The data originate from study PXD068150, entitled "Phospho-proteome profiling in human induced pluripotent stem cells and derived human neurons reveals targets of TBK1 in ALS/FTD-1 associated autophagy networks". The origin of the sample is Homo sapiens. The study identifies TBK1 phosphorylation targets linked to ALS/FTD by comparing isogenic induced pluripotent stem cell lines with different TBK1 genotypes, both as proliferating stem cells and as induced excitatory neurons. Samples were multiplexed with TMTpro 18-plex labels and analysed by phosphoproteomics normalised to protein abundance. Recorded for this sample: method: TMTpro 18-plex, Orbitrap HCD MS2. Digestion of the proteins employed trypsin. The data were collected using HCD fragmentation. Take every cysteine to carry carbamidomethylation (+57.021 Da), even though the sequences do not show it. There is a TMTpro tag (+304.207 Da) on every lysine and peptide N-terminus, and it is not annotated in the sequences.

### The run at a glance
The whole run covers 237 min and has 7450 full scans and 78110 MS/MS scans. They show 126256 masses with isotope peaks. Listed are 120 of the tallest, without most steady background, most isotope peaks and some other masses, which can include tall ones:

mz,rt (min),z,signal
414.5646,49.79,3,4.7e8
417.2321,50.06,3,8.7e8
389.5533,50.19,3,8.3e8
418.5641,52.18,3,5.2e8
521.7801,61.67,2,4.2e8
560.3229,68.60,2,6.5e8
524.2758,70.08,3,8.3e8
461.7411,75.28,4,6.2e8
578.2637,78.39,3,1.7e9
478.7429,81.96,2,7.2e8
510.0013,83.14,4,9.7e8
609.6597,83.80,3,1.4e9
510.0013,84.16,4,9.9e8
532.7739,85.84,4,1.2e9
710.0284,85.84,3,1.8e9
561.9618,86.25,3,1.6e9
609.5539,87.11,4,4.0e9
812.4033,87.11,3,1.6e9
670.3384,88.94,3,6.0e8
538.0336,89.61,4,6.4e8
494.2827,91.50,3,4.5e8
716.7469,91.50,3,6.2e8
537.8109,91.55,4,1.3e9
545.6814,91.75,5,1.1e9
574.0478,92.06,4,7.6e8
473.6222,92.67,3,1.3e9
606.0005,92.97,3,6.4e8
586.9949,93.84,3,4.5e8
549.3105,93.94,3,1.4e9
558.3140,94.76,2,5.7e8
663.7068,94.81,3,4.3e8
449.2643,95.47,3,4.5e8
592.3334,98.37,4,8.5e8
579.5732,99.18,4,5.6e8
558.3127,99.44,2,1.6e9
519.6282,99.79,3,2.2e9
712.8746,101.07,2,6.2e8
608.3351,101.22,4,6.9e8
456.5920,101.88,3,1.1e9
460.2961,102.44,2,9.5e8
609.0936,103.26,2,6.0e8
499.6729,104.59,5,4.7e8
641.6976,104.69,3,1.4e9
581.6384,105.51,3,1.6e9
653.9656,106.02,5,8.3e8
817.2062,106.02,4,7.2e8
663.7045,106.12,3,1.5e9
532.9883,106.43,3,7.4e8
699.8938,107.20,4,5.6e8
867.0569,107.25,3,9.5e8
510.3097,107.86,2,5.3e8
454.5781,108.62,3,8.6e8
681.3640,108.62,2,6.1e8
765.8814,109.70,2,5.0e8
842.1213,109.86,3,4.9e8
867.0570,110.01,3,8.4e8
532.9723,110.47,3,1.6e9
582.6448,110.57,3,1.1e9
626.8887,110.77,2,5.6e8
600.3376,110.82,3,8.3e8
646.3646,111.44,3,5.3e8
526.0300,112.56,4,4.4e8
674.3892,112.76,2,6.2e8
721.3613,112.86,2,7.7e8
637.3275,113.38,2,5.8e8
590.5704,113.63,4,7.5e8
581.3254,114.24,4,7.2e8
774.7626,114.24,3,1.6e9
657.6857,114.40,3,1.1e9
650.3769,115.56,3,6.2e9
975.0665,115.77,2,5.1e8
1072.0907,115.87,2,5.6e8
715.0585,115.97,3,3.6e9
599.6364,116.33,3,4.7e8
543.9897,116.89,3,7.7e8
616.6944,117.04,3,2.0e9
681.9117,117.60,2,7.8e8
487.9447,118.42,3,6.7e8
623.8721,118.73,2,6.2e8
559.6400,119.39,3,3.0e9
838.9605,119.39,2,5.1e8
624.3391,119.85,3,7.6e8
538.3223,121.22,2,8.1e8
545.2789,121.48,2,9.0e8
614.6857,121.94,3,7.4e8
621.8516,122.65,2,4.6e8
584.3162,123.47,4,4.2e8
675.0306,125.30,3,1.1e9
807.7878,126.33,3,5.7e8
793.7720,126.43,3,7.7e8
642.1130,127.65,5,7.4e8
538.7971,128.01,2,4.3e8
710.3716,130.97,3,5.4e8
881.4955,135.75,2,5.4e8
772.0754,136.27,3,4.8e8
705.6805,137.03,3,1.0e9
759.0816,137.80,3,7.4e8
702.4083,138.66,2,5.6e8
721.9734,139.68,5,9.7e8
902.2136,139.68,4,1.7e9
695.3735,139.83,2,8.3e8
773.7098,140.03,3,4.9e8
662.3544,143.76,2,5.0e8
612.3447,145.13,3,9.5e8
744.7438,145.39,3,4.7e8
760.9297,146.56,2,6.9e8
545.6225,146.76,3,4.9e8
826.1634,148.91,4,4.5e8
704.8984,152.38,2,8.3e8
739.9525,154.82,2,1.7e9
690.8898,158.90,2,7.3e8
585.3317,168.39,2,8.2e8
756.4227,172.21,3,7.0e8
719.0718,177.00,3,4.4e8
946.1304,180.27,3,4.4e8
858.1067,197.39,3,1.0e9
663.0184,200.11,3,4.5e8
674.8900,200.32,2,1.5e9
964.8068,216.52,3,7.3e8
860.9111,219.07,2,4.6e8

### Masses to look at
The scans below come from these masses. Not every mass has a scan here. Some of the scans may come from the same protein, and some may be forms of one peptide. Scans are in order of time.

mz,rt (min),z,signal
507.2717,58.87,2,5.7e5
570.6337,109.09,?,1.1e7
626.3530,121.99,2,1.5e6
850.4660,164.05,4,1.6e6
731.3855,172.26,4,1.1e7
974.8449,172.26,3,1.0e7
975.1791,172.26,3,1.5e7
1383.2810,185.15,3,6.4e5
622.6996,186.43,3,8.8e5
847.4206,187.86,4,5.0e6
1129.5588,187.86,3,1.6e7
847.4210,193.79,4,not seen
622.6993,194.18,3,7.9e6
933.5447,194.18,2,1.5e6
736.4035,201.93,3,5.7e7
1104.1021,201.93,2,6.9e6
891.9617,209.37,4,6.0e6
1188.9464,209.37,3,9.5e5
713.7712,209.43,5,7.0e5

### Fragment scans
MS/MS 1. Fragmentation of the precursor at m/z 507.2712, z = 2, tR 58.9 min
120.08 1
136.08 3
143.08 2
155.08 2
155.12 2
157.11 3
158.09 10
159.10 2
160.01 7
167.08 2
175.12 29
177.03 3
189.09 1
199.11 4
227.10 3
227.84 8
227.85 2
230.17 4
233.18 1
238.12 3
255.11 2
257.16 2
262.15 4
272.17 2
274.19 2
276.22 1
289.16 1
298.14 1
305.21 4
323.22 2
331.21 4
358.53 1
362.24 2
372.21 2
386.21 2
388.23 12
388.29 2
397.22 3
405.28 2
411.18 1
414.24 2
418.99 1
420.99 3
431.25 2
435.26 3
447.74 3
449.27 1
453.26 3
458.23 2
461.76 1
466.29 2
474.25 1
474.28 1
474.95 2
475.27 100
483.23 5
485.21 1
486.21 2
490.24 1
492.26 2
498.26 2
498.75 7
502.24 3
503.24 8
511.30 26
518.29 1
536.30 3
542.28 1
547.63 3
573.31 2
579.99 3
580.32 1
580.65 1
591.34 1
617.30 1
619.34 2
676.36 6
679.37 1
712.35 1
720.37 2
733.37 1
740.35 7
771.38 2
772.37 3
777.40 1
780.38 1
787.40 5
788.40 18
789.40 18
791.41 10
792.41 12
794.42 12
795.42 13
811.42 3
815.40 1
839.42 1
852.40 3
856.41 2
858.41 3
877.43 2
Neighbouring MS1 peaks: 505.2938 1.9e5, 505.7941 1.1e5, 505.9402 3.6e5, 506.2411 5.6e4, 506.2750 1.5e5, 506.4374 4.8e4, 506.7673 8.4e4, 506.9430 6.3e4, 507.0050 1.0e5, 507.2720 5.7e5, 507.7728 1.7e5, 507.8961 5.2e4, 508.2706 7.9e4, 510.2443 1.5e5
Candidates, best first: {"GSSM[Oxidation]GVR": 0.90}
Source protein: Serine/threonine-protein kinase TAO1 (TAOK1, Q7L7X3)
What each peak is:
* 475.27 = precursor-CH4SO^2
* 175.12 = y1
* 158.09 = y1-NH3
* 498.75 = precursor-NH3^2
* 740.35 = b5
* 676.36 = b5-CH4SO
* 305.21 = whole tag
* 331.21 = y3
* 811.42 = a6
* 536.30 = b3
* 157.11 = y1-H2O
* 257.16 = y2-NH3
* 362.24 = b1
* 414.24 = y4-CH4SO
* 274.19 = y2
* 431.25 = b2-H2O
* 619.34 = b4-CH4SO
* 839.42 = b6
* 518.29 = b3-H2O
* 449.27 = b2

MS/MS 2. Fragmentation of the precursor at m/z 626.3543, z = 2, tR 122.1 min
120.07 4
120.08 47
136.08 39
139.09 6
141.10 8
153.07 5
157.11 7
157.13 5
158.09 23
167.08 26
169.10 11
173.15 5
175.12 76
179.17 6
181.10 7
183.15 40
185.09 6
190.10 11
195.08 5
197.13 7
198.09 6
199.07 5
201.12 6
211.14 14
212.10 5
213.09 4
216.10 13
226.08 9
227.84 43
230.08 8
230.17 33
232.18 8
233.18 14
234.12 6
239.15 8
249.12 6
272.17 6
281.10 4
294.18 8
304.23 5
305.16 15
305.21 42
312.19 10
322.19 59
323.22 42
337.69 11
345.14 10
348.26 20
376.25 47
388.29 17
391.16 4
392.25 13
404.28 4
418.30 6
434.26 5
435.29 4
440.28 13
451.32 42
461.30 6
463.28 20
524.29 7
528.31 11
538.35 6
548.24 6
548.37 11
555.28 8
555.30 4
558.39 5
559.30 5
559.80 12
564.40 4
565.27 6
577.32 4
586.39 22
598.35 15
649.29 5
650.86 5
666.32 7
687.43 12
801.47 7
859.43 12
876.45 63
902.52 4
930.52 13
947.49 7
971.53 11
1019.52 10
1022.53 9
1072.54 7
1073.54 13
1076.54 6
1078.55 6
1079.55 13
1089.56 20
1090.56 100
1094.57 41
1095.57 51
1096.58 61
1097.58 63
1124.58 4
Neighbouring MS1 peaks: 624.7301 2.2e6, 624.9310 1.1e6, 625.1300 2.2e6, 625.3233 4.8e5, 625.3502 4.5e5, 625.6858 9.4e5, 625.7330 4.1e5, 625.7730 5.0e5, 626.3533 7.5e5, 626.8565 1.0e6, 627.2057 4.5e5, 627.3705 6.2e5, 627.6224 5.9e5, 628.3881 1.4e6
Candidates, best first: {"APITNEFR": 0.99}
Source protein: Nuclear protein AMMECR1 (AMMECR1, Q9Y4X0)
What each peak is:
* 175.12 = y1
* 876.45 = y7
* 322.19 = y2
* 120.08 = F immonium
* 376.25 = b1
* 305.21 = whole tag
* 158.09 = y1-NH3
* 586.39 = b3
* 348.26 = a1
* 305.16 = y2-NH3
* 930.52 = b6
* 687.43 = b4
* 859.43 = y7-NH3
* 345.14 = internal-TNE
* 312.19 = internal-PIT
* 555.28 = internal-PITNE
* 294.18 = internal-PIT-H2O
* 666.32 = y5
* 801.47 = b5
* 157.11 = y1-H2O
* 548.24 = y4-NH3
* 565.27 = y4
* 649.29 = y5-NH3
* 558.39 = a3
* 902.52 = a6
* 391.16 = internal-NEF

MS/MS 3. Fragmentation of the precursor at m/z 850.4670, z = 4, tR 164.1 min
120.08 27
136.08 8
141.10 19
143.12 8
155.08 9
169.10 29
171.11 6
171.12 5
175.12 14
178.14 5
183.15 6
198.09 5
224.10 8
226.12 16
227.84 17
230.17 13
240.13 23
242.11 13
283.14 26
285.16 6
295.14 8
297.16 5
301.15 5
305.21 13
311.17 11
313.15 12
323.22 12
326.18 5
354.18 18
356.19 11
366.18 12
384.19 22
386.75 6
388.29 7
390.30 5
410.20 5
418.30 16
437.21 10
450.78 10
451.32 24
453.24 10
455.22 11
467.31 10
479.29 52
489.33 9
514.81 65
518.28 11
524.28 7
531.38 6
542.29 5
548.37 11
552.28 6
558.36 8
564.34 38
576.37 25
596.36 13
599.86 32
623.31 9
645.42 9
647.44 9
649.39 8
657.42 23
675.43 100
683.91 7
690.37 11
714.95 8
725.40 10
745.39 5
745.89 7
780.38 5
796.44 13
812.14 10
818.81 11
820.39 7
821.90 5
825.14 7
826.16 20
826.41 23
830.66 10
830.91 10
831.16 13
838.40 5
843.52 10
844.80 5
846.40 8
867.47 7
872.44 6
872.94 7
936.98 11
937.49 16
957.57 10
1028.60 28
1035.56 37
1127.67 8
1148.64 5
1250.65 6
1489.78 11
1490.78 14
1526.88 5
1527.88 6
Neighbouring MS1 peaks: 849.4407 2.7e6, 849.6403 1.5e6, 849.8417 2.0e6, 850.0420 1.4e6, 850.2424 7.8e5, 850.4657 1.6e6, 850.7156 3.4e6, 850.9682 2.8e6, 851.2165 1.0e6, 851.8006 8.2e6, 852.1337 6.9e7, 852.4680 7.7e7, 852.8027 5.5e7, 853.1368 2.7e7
Candidates, best first: unidentified

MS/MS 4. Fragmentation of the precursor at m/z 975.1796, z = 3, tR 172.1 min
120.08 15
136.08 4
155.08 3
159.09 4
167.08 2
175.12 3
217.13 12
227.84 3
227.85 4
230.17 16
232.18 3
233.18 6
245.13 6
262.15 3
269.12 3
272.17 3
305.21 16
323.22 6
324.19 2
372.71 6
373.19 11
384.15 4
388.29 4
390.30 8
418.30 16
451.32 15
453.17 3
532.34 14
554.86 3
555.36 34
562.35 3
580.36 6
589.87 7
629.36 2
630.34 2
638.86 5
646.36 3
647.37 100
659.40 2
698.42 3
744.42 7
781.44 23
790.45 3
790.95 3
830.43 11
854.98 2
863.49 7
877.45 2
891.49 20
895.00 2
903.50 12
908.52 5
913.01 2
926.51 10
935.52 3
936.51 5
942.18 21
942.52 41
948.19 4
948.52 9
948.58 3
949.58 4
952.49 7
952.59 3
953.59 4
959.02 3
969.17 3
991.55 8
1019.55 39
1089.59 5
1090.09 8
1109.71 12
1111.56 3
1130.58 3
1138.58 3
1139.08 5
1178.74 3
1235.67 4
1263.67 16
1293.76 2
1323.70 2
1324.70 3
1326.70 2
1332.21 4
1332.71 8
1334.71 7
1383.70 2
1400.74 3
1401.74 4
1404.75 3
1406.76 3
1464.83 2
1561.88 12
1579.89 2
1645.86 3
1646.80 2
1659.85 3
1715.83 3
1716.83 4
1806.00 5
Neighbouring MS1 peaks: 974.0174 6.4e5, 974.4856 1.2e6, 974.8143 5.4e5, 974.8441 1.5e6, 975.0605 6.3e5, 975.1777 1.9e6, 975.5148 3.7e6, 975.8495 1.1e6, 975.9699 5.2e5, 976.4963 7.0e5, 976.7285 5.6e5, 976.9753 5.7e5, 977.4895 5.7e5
Candidates, best first: {"LNDPFQPFPGNDS[Phospho]PKEK with an M+1 precursor": 0.99}
Source protein: Epidermal growth factor receptor substrate 15 (EPS15, P42566)
What each peak is:
* 647.37 = b3
* 942.52 = precursor-H3PO4^3 13C
* 1019.55 = b6
* 555.36 = y4^2
* 781.44 = y9-H3PO4^2
* 942.18 = precursor-H3PO4^3
* 891.49 = b5
* 1263.67 = b8
* 418.30 = b1
* 305.21 = whole tag
* 120.08 = F immonium
* 451.32 = y1
* 532.34 = b2
* 1109.71 = y4
* 217.13 = internal-PF-CO
* 903.50 = y11-H3PO4^2
* 1561.88 = y9-H3PO4
* 830.43 = y9^2
* 373.19 = internal-PFQ
* 991.55 = a6
* 1090.09 = y14-H3PO4^2 13C
* 390.30 = a1
* 589.87 = y5-H3PO4^2
* 952.49 = y11^2
* 744.42 = b4
* 863.49 = a5
* 580.36 = y2
* 245.13 = internal-PF
* 1139.08 = y14^2 13C
* 638.86 = y5^2
* 1806.00 = y11-H3PO4
* 1089.59 = y14-H3PO4^2
* 1235.67 = a8
* 384.15 = internal-PGND
* 1716.83 = b13-H3PO4 13C
* 969.17 = precursor-NH3^3
* 1178.74 = y5-H3PO4
* 1138.58 = y14^2
* 1659.85 = y9
* 1715.83 = b13-H3PO4
* 269.12 = internal-PGN
* 155.08 = internal-PG
* 562.35 = y2-H2O
* 630.34 = b3-NH3
* 1464.83 = y8-H3PO4
* 1646.80 = b12
* 1293.76 = y6-H3PO4
* 629.36 = b3-H2O
* 659.40 = internal-PKE
* 854.98 = y10-H3PO4^2

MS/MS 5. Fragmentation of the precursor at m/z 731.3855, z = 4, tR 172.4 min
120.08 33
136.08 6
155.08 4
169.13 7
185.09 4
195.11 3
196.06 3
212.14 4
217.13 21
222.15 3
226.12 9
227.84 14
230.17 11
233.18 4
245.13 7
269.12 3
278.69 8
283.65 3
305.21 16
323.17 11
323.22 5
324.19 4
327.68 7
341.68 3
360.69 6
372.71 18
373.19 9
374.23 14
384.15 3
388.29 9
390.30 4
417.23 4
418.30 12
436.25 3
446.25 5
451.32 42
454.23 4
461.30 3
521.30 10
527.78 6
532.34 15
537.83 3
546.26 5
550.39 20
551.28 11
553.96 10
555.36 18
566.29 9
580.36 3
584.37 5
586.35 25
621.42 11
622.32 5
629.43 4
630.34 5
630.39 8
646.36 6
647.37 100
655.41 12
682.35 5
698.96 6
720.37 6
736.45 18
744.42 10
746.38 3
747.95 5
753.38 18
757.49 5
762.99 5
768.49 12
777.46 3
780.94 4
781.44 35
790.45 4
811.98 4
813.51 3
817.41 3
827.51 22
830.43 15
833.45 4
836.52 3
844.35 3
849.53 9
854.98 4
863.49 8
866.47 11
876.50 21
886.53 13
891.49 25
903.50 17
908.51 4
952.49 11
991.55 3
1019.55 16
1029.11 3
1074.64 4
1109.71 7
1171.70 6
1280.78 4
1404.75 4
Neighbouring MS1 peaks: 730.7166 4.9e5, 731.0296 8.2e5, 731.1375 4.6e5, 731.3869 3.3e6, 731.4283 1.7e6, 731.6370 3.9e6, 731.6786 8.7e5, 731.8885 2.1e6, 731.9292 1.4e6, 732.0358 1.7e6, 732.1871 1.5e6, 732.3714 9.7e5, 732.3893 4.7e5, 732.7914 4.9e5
Candidates, best first: {"LNDPFQPFPGNDS[Phospho]PKEK": 0.99}
Source protein: Epidermal growth factor receptor substrate 15 (EPS15, P42566)
What each peak is:
* 647.37 = b3
* 451.32 = y1
* 781.44 = y9-H3PO4^2
* 120.08 = F immonium
* 891.49 = b5
* 217.13 = internal-PF-CO
* 555.36 = y4^2
* 903.50 = y11-H3PO4^2
* 305.21 = whole tag
* 1019.55 = b6
* 830.43 = y9^2
* 532.34 = b2
* 418.30 = b1
* 952.49 = y11^2
* 744.42 = b4
* 553.96 = y9^3
* 226.12 = internal-QP
* 373.19 = internal-PFQ
* 863.49 = a5
* 245.13 = internal-PF
* 1109.71 = y4
* 630.34 = b3-NH3
* 390.30 = a1
* 854.98 = y10-H3PO4^2
* 155.08 = internal-PG
* 384.15 = internal-PGND
* 991.55 = a6
* 580.36 = y2
* 269.12 = internal-PGN

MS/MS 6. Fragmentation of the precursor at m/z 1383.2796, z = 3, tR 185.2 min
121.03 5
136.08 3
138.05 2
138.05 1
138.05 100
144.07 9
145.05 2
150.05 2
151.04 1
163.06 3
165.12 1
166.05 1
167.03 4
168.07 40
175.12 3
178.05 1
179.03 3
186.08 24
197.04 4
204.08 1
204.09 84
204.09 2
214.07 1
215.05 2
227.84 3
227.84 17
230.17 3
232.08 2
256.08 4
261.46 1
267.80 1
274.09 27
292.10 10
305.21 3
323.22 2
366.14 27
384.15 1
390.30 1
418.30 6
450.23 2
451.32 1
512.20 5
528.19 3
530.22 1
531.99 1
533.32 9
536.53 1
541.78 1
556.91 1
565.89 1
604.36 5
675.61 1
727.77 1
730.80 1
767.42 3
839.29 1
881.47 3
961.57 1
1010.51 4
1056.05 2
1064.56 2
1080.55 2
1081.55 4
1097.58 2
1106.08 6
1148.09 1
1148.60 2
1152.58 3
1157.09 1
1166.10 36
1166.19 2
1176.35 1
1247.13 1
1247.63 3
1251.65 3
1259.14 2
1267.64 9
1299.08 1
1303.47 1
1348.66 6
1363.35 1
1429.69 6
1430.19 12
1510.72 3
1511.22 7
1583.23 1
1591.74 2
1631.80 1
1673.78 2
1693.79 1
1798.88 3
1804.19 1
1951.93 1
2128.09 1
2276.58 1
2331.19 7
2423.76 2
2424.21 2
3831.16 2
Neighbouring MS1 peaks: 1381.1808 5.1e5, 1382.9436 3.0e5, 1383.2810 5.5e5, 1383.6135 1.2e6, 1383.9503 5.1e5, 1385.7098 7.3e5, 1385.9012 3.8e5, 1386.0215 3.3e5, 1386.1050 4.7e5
Candidates, best first: {"IDAYNEAAVSILN[Glycan:HexNAc3Hex6Fuc1NeuAc1]SSTR with an M+1 precursor": 0.90}
Source protein: N-acetylneuraminate (7)9-O-acetyltransferase (CASD1, Q96PB1)
What each peak is:
* 138.05 = HexNAc fragment oxonium
* 204.09 = HexNAc oxonium
* 168.07 = HexNAc-2H2O oxonium
* 1166.10 = Y1^2
* 366.14 = HexHexNAc oxonium
* 274.09 = NeuAc-H2O oxonium
* 186.08 = HexNAc-H2O oxonium
* 1430.19 = Y4^2 13C
* 292.10 = NeuAc oxonium
* 533.32 = b2
* 144.07 = HexNAc fragment oxonium
* 1267.64 = Y2^2
* 1511.22 = Y5^2 13C
* 2331.19 = Y1
* 1348.66 = Y3^2
* 418.30 = b1
* 1429.69 = Y4^2
* 512.20 = HexHexNAcFuc oxonium
* 604.36 = b3
* 1010.51 = b6
* 1081.55 = b7
* 881.47 = b5
* 1152.58 = b8
* 305.21 = whole tag
* 1251.65 = b9
* 528.19 = Hex2HexNAc oxonium
* 767.42 = b4
* 175.12 = y1
* 136.08 = Y immonium
* 1510.72 = Y5^2
* 1064.56 = Y0^2
* 450.23 = y4
* 1693.79 = y16-NH3
* 390.30 = a1

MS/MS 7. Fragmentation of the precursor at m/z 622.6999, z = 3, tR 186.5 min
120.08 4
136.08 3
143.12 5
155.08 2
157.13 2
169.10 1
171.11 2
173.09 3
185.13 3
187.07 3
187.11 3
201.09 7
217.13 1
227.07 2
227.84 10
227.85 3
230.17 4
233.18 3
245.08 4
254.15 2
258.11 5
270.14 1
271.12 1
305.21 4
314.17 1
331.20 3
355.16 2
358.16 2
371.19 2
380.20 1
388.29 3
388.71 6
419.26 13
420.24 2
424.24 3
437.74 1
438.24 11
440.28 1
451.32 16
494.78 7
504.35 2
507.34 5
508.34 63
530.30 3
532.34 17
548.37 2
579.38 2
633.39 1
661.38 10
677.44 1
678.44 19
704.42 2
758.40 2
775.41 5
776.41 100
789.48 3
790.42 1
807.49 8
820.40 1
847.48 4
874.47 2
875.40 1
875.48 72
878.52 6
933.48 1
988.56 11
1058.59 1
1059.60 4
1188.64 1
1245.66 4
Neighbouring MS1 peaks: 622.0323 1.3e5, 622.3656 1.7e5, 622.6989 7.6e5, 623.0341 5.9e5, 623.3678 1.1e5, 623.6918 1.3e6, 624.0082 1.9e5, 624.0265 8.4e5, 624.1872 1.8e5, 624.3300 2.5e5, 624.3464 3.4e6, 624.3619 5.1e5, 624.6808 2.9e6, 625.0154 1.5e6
Candidates, best first: {"NIEDVIAQ[Deamidated]GIGK": 0.99}
Source protein: Large ribosomal subunit protein P2 (RPLP2, P05387)
What each peak is:
* 776.41 = b4
* 875.48 = b5
* 508.34 = y2
* 678.44 = y4
* 532.34 = b2
* 451.32 = y1
* 419.26 = b1
* 988.56 = b6
* 661.38 = b3
* 807.49 = y5
* 201.09 = internal-AQ[Deamidated]
* 878.52 = y6
* 258.11 = internal-AQ[Deamidated]G
* 143.12 = internal-GI-CO
* 847.48 = a5
* 1245.66 = b9
* 245.08 = internal-ED
* 305.21 = whole tag
* 1059.60 = b7
* 185.13 = internal-IA
* 173.09 = internal-AQ[Deamidated]-CO
* 187.07 = internal-Q[Deamidated]G
* 504.35 = a2
* 227.07 = internal-ED-H2O
* 758.40 = b4-H2O
* 358.16 = internal-IED
* 157.13 = internal-IA-CO
* 171.11 = internal-GI
* 371.19 = internal-IAQ[Deamidated]G
* 1188.64 = b8
* 314.17 = internal-IAQ[Deamidated]
* 633.39 = a3

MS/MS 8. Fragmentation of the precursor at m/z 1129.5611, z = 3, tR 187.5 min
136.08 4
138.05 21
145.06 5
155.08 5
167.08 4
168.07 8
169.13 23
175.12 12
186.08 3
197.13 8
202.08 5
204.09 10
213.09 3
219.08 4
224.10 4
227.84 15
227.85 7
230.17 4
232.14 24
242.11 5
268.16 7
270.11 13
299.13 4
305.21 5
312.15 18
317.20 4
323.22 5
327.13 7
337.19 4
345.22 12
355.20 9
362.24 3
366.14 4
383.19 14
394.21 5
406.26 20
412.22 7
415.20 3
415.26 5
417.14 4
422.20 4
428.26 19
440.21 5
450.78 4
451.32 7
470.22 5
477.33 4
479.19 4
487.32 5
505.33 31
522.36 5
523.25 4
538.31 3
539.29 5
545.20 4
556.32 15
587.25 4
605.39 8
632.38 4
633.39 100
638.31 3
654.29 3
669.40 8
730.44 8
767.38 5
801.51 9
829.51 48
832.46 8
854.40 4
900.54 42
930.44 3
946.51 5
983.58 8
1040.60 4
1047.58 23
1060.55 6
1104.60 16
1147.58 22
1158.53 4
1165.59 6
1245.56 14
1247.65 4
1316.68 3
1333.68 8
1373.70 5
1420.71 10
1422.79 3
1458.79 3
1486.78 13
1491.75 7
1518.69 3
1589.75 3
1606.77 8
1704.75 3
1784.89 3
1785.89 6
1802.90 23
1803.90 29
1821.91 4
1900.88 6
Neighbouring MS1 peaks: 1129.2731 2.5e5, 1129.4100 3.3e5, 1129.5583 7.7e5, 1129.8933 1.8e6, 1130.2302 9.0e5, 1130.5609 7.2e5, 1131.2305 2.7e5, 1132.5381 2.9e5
Candidates, best first: {"TVQPVAM[Oxidation]GPDGLPVDASSVSNNYIQT[Phospho]LGR": 0.99}
Source protein: Catenin delta-1 (CTNND1, O60716)
What each peak is:
* 633.39 = b3
* 829.51 = b5
* 900.54 = b6
* 505.33 = b2
* 1803.90 = y17-H3PO4 13C
* 232.14 = y2
* 1802.90 = y17-H3PO4
* 1047.58 = b7
* 169.13 = internal-PV-CO
* 1147.58 = y10-H3PO4
* 406.26 = b1
* 428.26 = y4-H3PO4
* 312.15 = internal-PVD
* 1104.60 = b8
* 556.32 = y5-H3PO4
* 383.19 = internal-PDGL
* 1245.56 = y10
* 270.11 = internal-GPD
* 1486.78 = b12
* 175.12 = y1
* 345.22 = y3
* 1420.71 = y13-H3PO4
* 801.51 = a5
* 605.39 = a3
* 669.40 = y6-H3PO4
* 832.46 = y7-H3PO4
* 730.44 = b4
* 1333.68 = y12-H3PO4
* 983.58 = b7-CH4SO
* 1606.77 = y15-H3PO4
* 197.13 = internal-PV
* 1491.75 = y14-H3PO4
* 327.13 = internal-GPDG
* 268.16 = internal-PVA
* 1900.88 = y17
* 1060.55 = y9-H3PO4
* 202.08 = internal-SN
* 1373.70 = b11
* 946.51 = y8-H3PO4
* 155.08 = internal-GP
* 305.21 = whole tag
* 767.38 = y6
* 487.32 = b2-H2O
* 470.22 = internal-PVDAS
* 477.33 = a2
* 479.19 = internal-SNNY
* 1040.60 = b8-CH4SO
* 219.08 = internal-AM[Oxidation]
* 1158.53 = y9
* 136.08 = Y immonium
* 417.14 = internal-M[Oxidation]GPD
* 1422.79 = b12-CH4SO
* 930.44 = y7
* 1518.69 = y13
* 1316.68 = b10
* 1704.75 = y15
* 213.09 = internal-PD
* 1458.79 = a12
* 415.20 = internal-PVAM[Oxidation]
* 654.29 = y5

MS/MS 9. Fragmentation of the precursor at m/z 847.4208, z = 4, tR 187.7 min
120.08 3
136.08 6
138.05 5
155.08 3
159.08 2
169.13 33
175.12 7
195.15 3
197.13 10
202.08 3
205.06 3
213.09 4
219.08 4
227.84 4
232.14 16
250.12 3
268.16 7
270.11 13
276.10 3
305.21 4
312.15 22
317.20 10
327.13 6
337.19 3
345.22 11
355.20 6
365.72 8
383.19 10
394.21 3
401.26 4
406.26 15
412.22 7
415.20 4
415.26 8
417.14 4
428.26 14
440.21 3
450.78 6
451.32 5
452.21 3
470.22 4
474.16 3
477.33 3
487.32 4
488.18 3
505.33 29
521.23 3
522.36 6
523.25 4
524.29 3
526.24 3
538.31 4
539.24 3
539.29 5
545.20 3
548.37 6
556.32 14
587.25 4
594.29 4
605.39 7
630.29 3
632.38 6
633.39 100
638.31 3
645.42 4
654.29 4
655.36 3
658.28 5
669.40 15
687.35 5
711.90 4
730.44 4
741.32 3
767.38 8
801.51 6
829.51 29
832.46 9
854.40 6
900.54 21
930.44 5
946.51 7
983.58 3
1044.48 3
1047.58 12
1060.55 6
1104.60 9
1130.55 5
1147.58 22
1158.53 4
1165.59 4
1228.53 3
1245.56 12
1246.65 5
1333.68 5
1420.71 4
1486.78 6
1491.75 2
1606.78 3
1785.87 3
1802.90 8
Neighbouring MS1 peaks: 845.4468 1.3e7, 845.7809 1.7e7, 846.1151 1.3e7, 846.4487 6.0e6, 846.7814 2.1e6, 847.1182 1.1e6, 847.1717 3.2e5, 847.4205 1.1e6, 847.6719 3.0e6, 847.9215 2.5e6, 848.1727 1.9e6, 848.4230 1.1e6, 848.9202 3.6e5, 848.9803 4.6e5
The same neutral mass as scan 8, at another charge and at about the same time. The peaks in common include that scan's y1, y2, y3, y5, y6, y7, y9 and y10.
Candidates, best first: {"TVQPVAM[Oxidation]GPDGLPVDASSVSNNYIQT[Phospho]LGR": 0.99}
Source protein: Catenin delta-1 (CTNND1, O60716)
What each peak is:
* 633.39 = b3
* 169.13 = internal-PV-CO
* 829.51 = b5
* 505.33 = b2
* 312.15 = internal-PVD
* 1147.58 = y10-H3PO4
* 900.54 = b6
* 232.14 = y2
* 406.26 = b1
* 669.40 = y6-H3PO4
* 428.26 = y4-H3PO4
* 556.32 = y5-H3PO4
* 270.11 = internal-GPD
* 1047.58 = b7
* 1245.56 = y10
* 345.22 = y3
* 197.13 = internal-PV
* 383.19 = internal-PDGL
* 832.46 = y7-H3PO4
* 1104.60 = b8
* 767.38 = y6
* 1802.90 = y17-H3PO4
* 946.51 = y8-H3PO4
* 268.16 = internal-PVA
* 605.39 = a3
* 175.12 = y1
* 801.51 = a5
* 1060.55 = y9-H3PO4
* 136.08 = Y immonium
* 327.13 = internal-GPDG
* 1486.78 = b12
* 930.44 = y7
* 1333.68 = y12-H3PO4
* 1246.65 = y11-H3PO4
* 1420.71 = y13-H3PO4
* 213.09 = internal-PD
* 219.08 = internal-AM[Oxidation]
* 654.29 = y5
* 470.22 = internal-PVDAS
* 417.14 = internal-M[Oxidation]GPD
* 305.21 = whole tag
* 415.20 = internal-PVAM[Oxidation]
* 487.32 = b2-H2O
* 1158.53 = y9
* 730.44 = b4
* 1044.48 = y8
* 1606.78 = y15-H3PO4
* 276.10 = internal-AM[Oxidation]G
* 477.33 = a2
* 202.08 = internal-SN
* 983.58 = b7-CH4SO
* 526.24 = y4
* 205.06 = internal-M[Oxidation]G
* 155.08 = internal-GP
* 1228.53 = y10-NH3
* 159.08 = internal-AS
* 1491.75 = y14-H3PO4

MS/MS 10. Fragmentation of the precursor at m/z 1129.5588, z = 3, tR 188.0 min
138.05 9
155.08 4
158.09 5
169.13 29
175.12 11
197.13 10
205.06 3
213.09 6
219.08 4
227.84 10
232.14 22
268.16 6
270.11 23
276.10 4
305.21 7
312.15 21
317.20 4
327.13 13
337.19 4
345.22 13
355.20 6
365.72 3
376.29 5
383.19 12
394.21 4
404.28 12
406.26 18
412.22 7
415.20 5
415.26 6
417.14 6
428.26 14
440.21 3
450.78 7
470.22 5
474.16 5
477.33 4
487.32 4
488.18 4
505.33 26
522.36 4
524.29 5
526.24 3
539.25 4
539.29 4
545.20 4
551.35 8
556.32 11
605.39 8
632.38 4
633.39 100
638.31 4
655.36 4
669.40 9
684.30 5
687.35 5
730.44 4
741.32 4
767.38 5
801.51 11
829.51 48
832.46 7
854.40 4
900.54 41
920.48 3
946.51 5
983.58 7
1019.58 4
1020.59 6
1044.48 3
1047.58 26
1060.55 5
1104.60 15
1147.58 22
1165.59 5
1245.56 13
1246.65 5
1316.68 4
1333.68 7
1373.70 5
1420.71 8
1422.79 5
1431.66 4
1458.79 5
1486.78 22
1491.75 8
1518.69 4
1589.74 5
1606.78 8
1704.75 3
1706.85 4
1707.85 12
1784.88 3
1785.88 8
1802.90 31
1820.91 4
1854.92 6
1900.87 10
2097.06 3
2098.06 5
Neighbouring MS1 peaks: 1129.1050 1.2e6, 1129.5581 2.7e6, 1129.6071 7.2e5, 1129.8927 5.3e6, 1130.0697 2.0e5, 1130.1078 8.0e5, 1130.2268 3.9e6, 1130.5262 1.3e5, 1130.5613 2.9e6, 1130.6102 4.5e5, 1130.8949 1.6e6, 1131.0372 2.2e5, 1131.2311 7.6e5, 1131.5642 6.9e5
Same neutral mass as scan 9, in a different charge state and at about the same time. Recurring here: scan 9's b12, y1, y2, y3, y4, y6, y8 and y10.
Candidates, best first: {"TVQPVAM[Oxidation]GPDGLPVDASSVSNNYIQT[Phospho]LGR": 0.99}
Source protein: Catenin delta-1 (CTNND1, O60716)
What each peak is:
* 633.39 = b3
* 829.51 = b5
* 900.54 = b6
* 1802.90 = y17-H3PO4
* 169.13 = internal-PV-CO
* 1047.58 = b7
* 505.33 = b2
* 270.11 = internal-GPD
* 232.14 = y2
* 1147.58 = y10-H3PO4
* 1486.78 = b12
* 312.15 = internal-PVD
* 406.26 = b1
* 1104.60 = b8
* 428.26 = y4-H3PO4
* 327.13 = internal-GPDG
* 345.22 = y3
* 1245.56 = y10
* 383.19 = internal-PDGL
* 175.12 = y1
* 801.51 = a5
* 556.32 = y5-H3PO4
* 1900.87 = y17
* 197.13 = internal-PV
* 669.40 = y6-H3PO4
* 1606.78 = y15-H3PO4
* 1491.75 = y14-H3PO4
* 1420.71 = y13-H3PO4
* 605.39 = a3
* 1333.68 = y12-H3PO4
* 983.58 = b7-CH4SO
* 832.46 = y7-H3PO4
* 305.21 = whole tag
* 268.16 = internal-PVA
* 213.09 = internal-PD
* 417.14 = internal-M[Oxidation]GPD
* 1020.59 = a7 13C
* 1373.70 = b11
* 1246.65 = y11-H3PO4
* 1458.79 = a12
* 158.09 = y1-NH3
* 767.38 = y6
* 1060.55 = y9-H3PO4
* 1589.74 = y14
* 470.22 = internal-PVDAS
* 1422.79 = b12-CH4SO
* 415.20 = internal-PVAM[Oxidation]
* 946.51 = y8-H3PO4
* 155.08 = internal-GP
* 730.44 = b4
* 1019.58 = a7
* 276.10 = internal-AM[Oxidation]G
* 477.33 = a2
* 219.08 = internal-AM[Oxidation]
* 1316.68 = b10
* 487.32 = b2-H2O
* 1518.69 = y13
* 1431.66 = y12
* 1704.75 = y15
* 1044.48 = y8
* 205.06 = internal-M[Oxidation]G
* 526.24 = y4

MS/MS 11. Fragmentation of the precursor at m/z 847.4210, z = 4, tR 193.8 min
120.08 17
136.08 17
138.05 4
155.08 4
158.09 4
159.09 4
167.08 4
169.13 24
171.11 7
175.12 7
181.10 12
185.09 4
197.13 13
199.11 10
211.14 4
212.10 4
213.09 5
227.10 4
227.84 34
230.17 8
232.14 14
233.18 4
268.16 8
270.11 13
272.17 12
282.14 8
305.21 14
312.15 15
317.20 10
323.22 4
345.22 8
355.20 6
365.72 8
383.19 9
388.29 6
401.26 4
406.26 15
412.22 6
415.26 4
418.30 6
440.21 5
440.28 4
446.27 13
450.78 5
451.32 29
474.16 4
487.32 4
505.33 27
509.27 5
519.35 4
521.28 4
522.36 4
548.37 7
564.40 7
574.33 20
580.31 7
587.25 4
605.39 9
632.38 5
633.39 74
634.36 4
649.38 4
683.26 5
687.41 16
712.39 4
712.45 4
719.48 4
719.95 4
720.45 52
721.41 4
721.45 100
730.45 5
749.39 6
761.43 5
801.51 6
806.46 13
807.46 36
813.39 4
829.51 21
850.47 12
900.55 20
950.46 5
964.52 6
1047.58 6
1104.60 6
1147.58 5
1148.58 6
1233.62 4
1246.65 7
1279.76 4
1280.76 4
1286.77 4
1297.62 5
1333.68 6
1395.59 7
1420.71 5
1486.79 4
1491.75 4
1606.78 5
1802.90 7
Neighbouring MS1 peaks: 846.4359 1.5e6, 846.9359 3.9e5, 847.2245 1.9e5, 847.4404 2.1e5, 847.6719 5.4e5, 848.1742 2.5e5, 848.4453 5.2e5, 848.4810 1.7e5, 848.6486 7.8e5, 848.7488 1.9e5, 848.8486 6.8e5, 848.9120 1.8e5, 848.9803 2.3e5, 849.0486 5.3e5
The same neutral mass as scan 10, in a different charge state, but 6 min later. A modification may sit on another residue here, which would move the fragments between the two sites. The peaks in common include scan 10's b5, b6, b7, b8, b12, y1, y2 and y3.
Candidates, best first: {"TVQPVAM[Oxidation]GPDGLPVDASSVS[Phospho]NNYIQTLGR": 0.95}
Source protein: Catenin delta-1 (CTNND1, O60716)
What each peak is:
* 633.39 = b3
* 505.33 = b2
* 829.51 = b5
* 574.33 = y5
* 900.55 = b6
* 136.08 = Y immonium
* 687.41 = y6
* 312.15 = internal-PVD
* 406.26 = b1
* 305.21 = whole tag
* 232.14 = y2
* 446.27 = y4
* 270.11 = internal-GPD
* 850.47 = y7
* 383.19 = internal-PDGL
* 605.39 = a3
* 345.22 = y3
* 268.16 = internal-PVA
* 175.12 = y1
* 1802.90 = y17-H3PO4
* 1246.65 = y11-H3PO4
* 964.52 = y8
* 1047.58 = b7
* 1333.68 = y12-H3PO4
* 1104.60 = b8
* 801.51 = a5
* 1148.58 = y10-H3PO4 13C
* 1147.58 = y10-H3PO4
* 1420.71 = y13-H3PO4
* 1606.78 = y15-H3PO4
* 158.09 = y1-NH3
* 1491.75 = y14-H3PO4
* 1486.79 = b12
* 487.32 = b2-H2O

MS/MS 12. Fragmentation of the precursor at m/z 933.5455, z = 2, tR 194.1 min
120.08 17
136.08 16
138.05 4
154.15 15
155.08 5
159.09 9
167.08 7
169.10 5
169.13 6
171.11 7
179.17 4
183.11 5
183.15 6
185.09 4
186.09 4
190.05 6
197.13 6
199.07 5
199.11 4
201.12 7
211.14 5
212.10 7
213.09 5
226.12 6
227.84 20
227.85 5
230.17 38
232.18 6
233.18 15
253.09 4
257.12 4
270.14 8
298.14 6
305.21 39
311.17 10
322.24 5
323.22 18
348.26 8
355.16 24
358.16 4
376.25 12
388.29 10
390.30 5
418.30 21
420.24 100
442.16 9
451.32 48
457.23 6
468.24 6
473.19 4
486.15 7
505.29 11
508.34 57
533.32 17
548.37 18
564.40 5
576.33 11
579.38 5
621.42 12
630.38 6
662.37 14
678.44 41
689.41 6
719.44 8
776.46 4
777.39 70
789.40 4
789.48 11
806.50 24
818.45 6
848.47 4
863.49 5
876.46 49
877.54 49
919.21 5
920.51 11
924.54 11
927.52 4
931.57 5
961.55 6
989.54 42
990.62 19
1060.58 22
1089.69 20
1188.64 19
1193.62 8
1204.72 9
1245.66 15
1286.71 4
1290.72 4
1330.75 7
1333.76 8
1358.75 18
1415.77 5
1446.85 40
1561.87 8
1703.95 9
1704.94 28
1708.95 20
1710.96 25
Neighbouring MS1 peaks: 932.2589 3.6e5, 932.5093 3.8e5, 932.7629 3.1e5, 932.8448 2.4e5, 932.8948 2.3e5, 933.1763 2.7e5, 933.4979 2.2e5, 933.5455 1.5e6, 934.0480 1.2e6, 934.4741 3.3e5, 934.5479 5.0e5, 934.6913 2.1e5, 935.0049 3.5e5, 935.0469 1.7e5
The same neutral mass as scan 7, in a different charge state, but 8 min later. A modification may sit on another residue here, which would move the fragments between the two sites. Recurring here: scan 7's b8, b9, y1, y2 and y4.
Candidates, best first: {"N[Deamidated]IEDVIAQGIGK": 0.99}
Source protein: Large ribosomal subunit protein P2 (RPLP2, P05387)
What each peak is:
* 420.24 = b1
* 777.39 = b4
* 508.34 = y2
* 876.46 = b5
* 877.54 = y6
* 451.32 = y1
* 989.54 = b6
* 678.44 = y4
* 1446.85 = y11
* 305.21 = whole tag
* 806.50 = y5
* 1060.58 = b7
* 1089.69 = y8
* 990.62 = y7
* 1188.64 = b8
* 1358.75 = b10
* 533.32 = b2
* 1245.66 = b9
* 662.37 = b3
* 621.42 = y3
* 789.48 = y5-NH3
* 924.54 = precursor-H2O^2
* 1204.72 = y9
* 1333.76 = y10
* 171.11 = internal-GI
* 1330.75 = a10
* 457.23 = internal-IEDV
* 961.55 = a6
* 1415.77 = b11
* 848.47 = a5
* 186.09 = internal-QG
* 257.12 = internal-AQG
* 358.16 = internal-IED

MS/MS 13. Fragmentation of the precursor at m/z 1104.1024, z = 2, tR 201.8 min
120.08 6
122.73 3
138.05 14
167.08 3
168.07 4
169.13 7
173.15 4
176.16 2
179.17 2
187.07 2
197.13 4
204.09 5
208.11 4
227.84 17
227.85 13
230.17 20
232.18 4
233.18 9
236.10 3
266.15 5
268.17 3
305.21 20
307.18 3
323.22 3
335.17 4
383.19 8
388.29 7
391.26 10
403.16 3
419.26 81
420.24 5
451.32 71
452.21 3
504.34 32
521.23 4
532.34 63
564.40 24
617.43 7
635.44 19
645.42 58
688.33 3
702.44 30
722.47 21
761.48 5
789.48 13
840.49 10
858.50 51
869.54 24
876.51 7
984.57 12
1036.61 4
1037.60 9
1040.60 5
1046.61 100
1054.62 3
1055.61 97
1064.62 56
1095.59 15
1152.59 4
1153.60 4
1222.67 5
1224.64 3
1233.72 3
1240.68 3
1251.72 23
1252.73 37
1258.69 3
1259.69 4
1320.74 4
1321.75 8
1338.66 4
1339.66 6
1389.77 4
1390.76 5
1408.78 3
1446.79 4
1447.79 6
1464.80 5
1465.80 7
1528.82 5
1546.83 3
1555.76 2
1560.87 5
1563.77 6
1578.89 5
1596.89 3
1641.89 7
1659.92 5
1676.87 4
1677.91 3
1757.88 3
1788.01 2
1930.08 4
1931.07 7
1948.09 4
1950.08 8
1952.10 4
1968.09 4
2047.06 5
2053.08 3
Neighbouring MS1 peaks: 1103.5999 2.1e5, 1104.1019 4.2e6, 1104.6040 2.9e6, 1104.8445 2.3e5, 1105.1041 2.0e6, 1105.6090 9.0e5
Candidates, best first: {"NIIGSS[Phospho]PVADFSAIK": 0.99}
Source protein: Epidermal growth factor receptor substrate 15 (EPS15, P42566)
What each peak is:
* 1055.61 = y7
* 419.26 = b1
* 451.32 = y1
* 532.34 = b2
* 645.42 = b3
* 858.50 = b6-H3PO4
* 504.34 = a2
* 702.44 = b4
* 869.54 = y5
* 564.40 = y2
* 1251.72 = y9
* 722.47 = y4
* 305.21 = whole tag
* 635.44 = y3
* 1095.59 = precursor-NH3^2
* 789.48 = b5
* 984.57 = y6
* 391.26 = a1
* 383.19 = internal-PVAD
* 617.43 = a3
* 169.13 = internal-PV-CO
* 1465.80 = y12-H3PO4 13C
* 120.08 = F immonium
* 761.48 = a5
* 1464.80 = y12-H3PO4
* 1153.60 = b8 13C
* 1152.59 = b8
* 197.13 = internal-PV
* 1338.66 = b10
* 1320.74 = y10-H3PO4
* 268.17 = internal-PVA
* 1233.72 = y9-H2O
* 1240.68 = b10-H3PO4
* 1054.62 = b8-H3PO4
* 187.07 = internal-AD

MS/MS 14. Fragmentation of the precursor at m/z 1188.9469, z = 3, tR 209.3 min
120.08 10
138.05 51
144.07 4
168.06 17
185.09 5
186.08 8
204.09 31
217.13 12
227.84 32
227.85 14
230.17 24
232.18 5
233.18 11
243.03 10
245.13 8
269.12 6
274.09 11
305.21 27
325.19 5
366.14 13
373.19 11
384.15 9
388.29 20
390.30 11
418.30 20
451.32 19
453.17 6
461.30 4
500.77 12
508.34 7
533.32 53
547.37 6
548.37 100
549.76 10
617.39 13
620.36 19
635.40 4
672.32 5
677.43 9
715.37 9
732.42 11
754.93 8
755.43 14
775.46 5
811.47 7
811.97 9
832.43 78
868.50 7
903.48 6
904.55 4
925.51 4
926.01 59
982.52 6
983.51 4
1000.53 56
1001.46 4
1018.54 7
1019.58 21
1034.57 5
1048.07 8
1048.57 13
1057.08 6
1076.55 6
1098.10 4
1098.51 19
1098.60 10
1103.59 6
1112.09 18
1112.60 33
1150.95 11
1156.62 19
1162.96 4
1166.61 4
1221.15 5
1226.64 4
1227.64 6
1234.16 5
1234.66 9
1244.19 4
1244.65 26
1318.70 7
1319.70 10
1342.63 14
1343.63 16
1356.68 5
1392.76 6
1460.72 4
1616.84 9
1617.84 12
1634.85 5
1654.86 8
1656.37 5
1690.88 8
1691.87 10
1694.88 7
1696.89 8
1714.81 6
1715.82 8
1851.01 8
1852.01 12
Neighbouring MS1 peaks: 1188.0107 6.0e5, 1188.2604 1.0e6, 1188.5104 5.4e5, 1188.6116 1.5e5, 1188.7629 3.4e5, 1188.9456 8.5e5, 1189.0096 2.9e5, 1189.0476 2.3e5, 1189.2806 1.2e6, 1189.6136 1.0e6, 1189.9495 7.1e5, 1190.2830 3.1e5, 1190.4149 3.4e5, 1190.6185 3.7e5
Candidates, best first: {"LDSPDPFKLNDPFQPFPGNDS[Phospho]PK": 0.99}
Source protein: Epidermal growth factor receptor substrate 15 (EPS15, P42566)
What each peak is:
* 548.37 = y2
* 832.43 = b5
* 926.01 = b11^2
* 1000.53 = y7-H3PO4
* 533.32 = b2
* 1112.60 = b14^2 13C
* 305.21 = whole tag
* 1244.65 = y9-H3PO4
* 1019.58 = internal-PFKLND
* 418.30 = b1
* 620.36 = b3
* 451.32 = y1
* 1098.51 = y7
* 1112.09 = b14^2
* 1343.63 = y9 13C
* 755.43 = b8^2 13C
* 1342.63 = y9
* 617.39 = y3-H3PO4
* 1048.57 = b13^2 13C
* 217.13 = internal-PF-CO
* 1852.01 = b11 13C
* 500.77 = y7-H3PO4^2
* 1617.84 = y12-H3PO4 13C
* 373.19 = internal-PFQ
* 390.30 = a1
* 732.42 = y4-H3PO4
* 120.08 = F immonium
* 549.76 = y7^2
* 1616.84 = y12-H3PO4
* 715.37 = y3
* 384.15 = internal-PGND
* 677.43 = internal-PFK
* 811.97 = b9^2 13C
* 1234.66 = b16^2 13C
* 754.93 = b8^2
* 1048.07 = b13^2
* 245.13 = internal-PF
* 1715.82 = y12 13C
* 1851.01 = b11
* 811.47 = b9^2
* 868.50 = b10^2
* 1714.81 = y12
* 1076.55 = b7
* 1103.59 = b14-NH3^2
* 903.48 = y6-H3PO4
* 269.12 = internal-PGN
* 775.46 = internal-KLND
* 185.09 = internal-SP
* 1234.16 = b16^2
* 904.55 = internal-PFKLN
* 1001.46 = y6

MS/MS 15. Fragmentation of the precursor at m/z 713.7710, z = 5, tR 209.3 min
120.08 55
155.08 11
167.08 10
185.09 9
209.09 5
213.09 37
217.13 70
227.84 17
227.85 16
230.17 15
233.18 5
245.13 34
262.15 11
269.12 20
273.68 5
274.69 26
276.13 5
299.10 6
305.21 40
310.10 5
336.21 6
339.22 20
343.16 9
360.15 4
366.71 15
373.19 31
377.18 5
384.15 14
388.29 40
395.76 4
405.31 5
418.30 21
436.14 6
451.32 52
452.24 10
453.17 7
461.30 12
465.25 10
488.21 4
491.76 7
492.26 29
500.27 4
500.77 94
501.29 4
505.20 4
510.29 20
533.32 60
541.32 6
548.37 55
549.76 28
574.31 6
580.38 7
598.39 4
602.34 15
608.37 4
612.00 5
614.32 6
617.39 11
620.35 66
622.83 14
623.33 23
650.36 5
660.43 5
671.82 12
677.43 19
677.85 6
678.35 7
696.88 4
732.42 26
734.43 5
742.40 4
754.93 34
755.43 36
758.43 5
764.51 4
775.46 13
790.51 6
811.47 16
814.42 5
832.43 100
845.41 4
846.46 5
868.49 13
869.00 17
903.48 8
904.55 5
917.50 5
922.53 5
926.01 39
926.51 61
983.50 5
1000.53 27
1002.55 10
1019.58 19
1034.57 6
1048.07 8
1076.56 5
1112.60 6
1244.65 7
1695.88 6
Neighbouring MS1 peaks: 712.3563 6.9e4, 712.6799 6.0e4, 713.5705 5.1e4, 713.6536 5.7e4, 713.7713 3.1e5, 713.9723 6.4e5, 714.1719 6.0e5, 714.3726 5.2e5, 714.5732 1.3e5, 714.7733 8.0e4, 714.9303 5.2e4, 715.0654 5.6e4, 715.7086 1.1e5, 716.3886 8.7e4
Same neutral mass as scan 14, at another charge and at about the same time. The peaks in common include scan 14's b8^2, b9^2, b10^2, b11^2, b13^2, y1, y2 and y7^2.
Candidates, best first: {"LDSPDPFKLNDPFQPFPGNDS[Phospho]PK": 0.99}
Source protein: Epidermal growth factor receptor substrate 15 (EPS15, P42566)
What each peak is:
* 832.43 = b5
* 500.77 = y7-H3PO4^2
* 217.13 = internal-PF-CO
* 620.35 = b3
* 926.51 = b11^2 13C
* 533.32 = b2
* 548.37 = y2
* 120.08 = F immonium
* 451.32 = y1
* 305.21 = whole tag
* 926.01 = b11^2
* 213.09 = internal-PD
* 755.43 = b8^2 13C
* 245.13 = internal-PF
* 754.93 = b8^2
* 373.19 = internal-PFQ
* 549.76 = y7^2
* 1000.53 = y7-H3PO4
* 274.69 = y2^2
* 732.42 = y4-H3PO4
* 418.30 = b1
* 269.12 = internal-PGN
* 677.43 = internal-PFK
* 1019.58 = internal-PFKLND
* 869.00 = b10^2 13C
* 811.47 = b9^2
* 366.71 = y4-H3PO4^2
* 602.34 = b3-H2O
* 622.83 = y9-H3PO4^2
* 384.15 = internal-PGND
* 868.49 = b10^2
* 775.46 = internal-KLND
* 671.82 = y9^2
* 617.39 = y3-H3PO4
* 155.08 = internal-PG
* 167.08 = internal-SP-H2O
* 452.24 = y6-H3PO4^2
* 185.09 = internal-SP
* 343.16 = internal-LND
* 903.48 = y6-H3PO4
* 1048.07 = b13^2
* 580.38 = internal-FK
* 1244.65 = y9-H3PO4
* 574.31 = y8-H3PO4^2
* 790.51 = internal-PFKL
* 660.43 = internal-KLN
* 904.55 = internal-PFKLN
* 276.13 = internal-FQ
* 846.46 = y5-H3PO4
* 814.42 = b5-H2O
* 917.50 = b11-NH3^2
* 1076.56 = b7
* 488.21 = internal-DPFQ
* 360.15 = internal-DPF

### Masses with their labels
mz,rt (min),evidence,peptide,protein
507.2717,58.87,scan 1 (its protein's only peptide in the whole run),GSSM[Oxidation]GVR,TAOK1 (rests on one peptide)
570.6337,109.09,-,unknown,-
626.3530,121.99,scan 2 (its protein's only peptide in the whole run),APITNEFR,AMMECR1 (rests on one peptide)
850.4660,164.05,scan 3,unknown,-
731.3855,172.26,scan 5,LNDPFQPFPGNDS[Phospho]PKEK,EPS15
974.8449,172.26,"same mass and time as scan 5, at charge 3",LNDPFQPFPGNDS[Phospho]PKEK,EPS15
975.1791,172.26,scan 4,LNDPFQPFPGNDS[Phospho]PKEK with an M+1 precursor,EPS15
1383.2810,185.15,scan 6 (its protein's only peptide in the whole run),IDAYNEAAVSILN[Glycan:HexNAc3Hex6Fuc1NeuAc1]SSTR with an M+1 precursor,CASD1 (rests on one peptide)
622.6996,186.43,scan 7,NIEDVIAQ[Deamidated]GIGK,RPLP2
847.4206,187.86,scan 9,TVQPVAM[Oxidation]GPDGLPVDASSVSNNYIQT[Phospho]LGR,CTNND1
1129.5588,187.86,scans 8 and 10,TVQPVAM[Oxidation]GPDGLPVDASSVSNNYIQT[Phospho]LGR,CTNND1
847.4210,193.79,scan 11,TVQPVAM[Oxidation]GPDGLPVDASSVS[Phospho]NNYIQTLGR,CTNND1
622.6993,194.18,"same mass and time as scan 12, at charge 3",N[Deamidated]IEDVIAQGIGK,RPLP2
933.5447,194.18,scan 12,N[Deamidated]IEDVIAQGIGK,RPLP2
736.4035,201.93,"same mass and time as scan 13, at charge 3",NIIGSS[Phospho]PVADFSAIK,EPS15
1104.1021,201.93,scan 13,NIIGSS[Phospho]PVADFSAIK,EPS15
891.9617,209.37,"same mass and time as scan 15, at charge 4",LDSPDPFKLNDPFQPFPGNDS[Phospho]PK,EPS15
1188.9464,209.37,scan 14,LDSPDPFKLNDPFQPFPGNDS[Phospho]PK,EPS15
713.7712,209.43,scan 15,LDSPDPFKLNDPFQPFPGNDS[Phospho]PK,EPS15

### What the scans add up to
- Scans 4, 5, 13, 14 and 15: 3 peptides of Epidermal growth factor receptor substrate 15 (EPS15, P42566). These scans cover residues 319-333 and 794-818 of its 896 residues.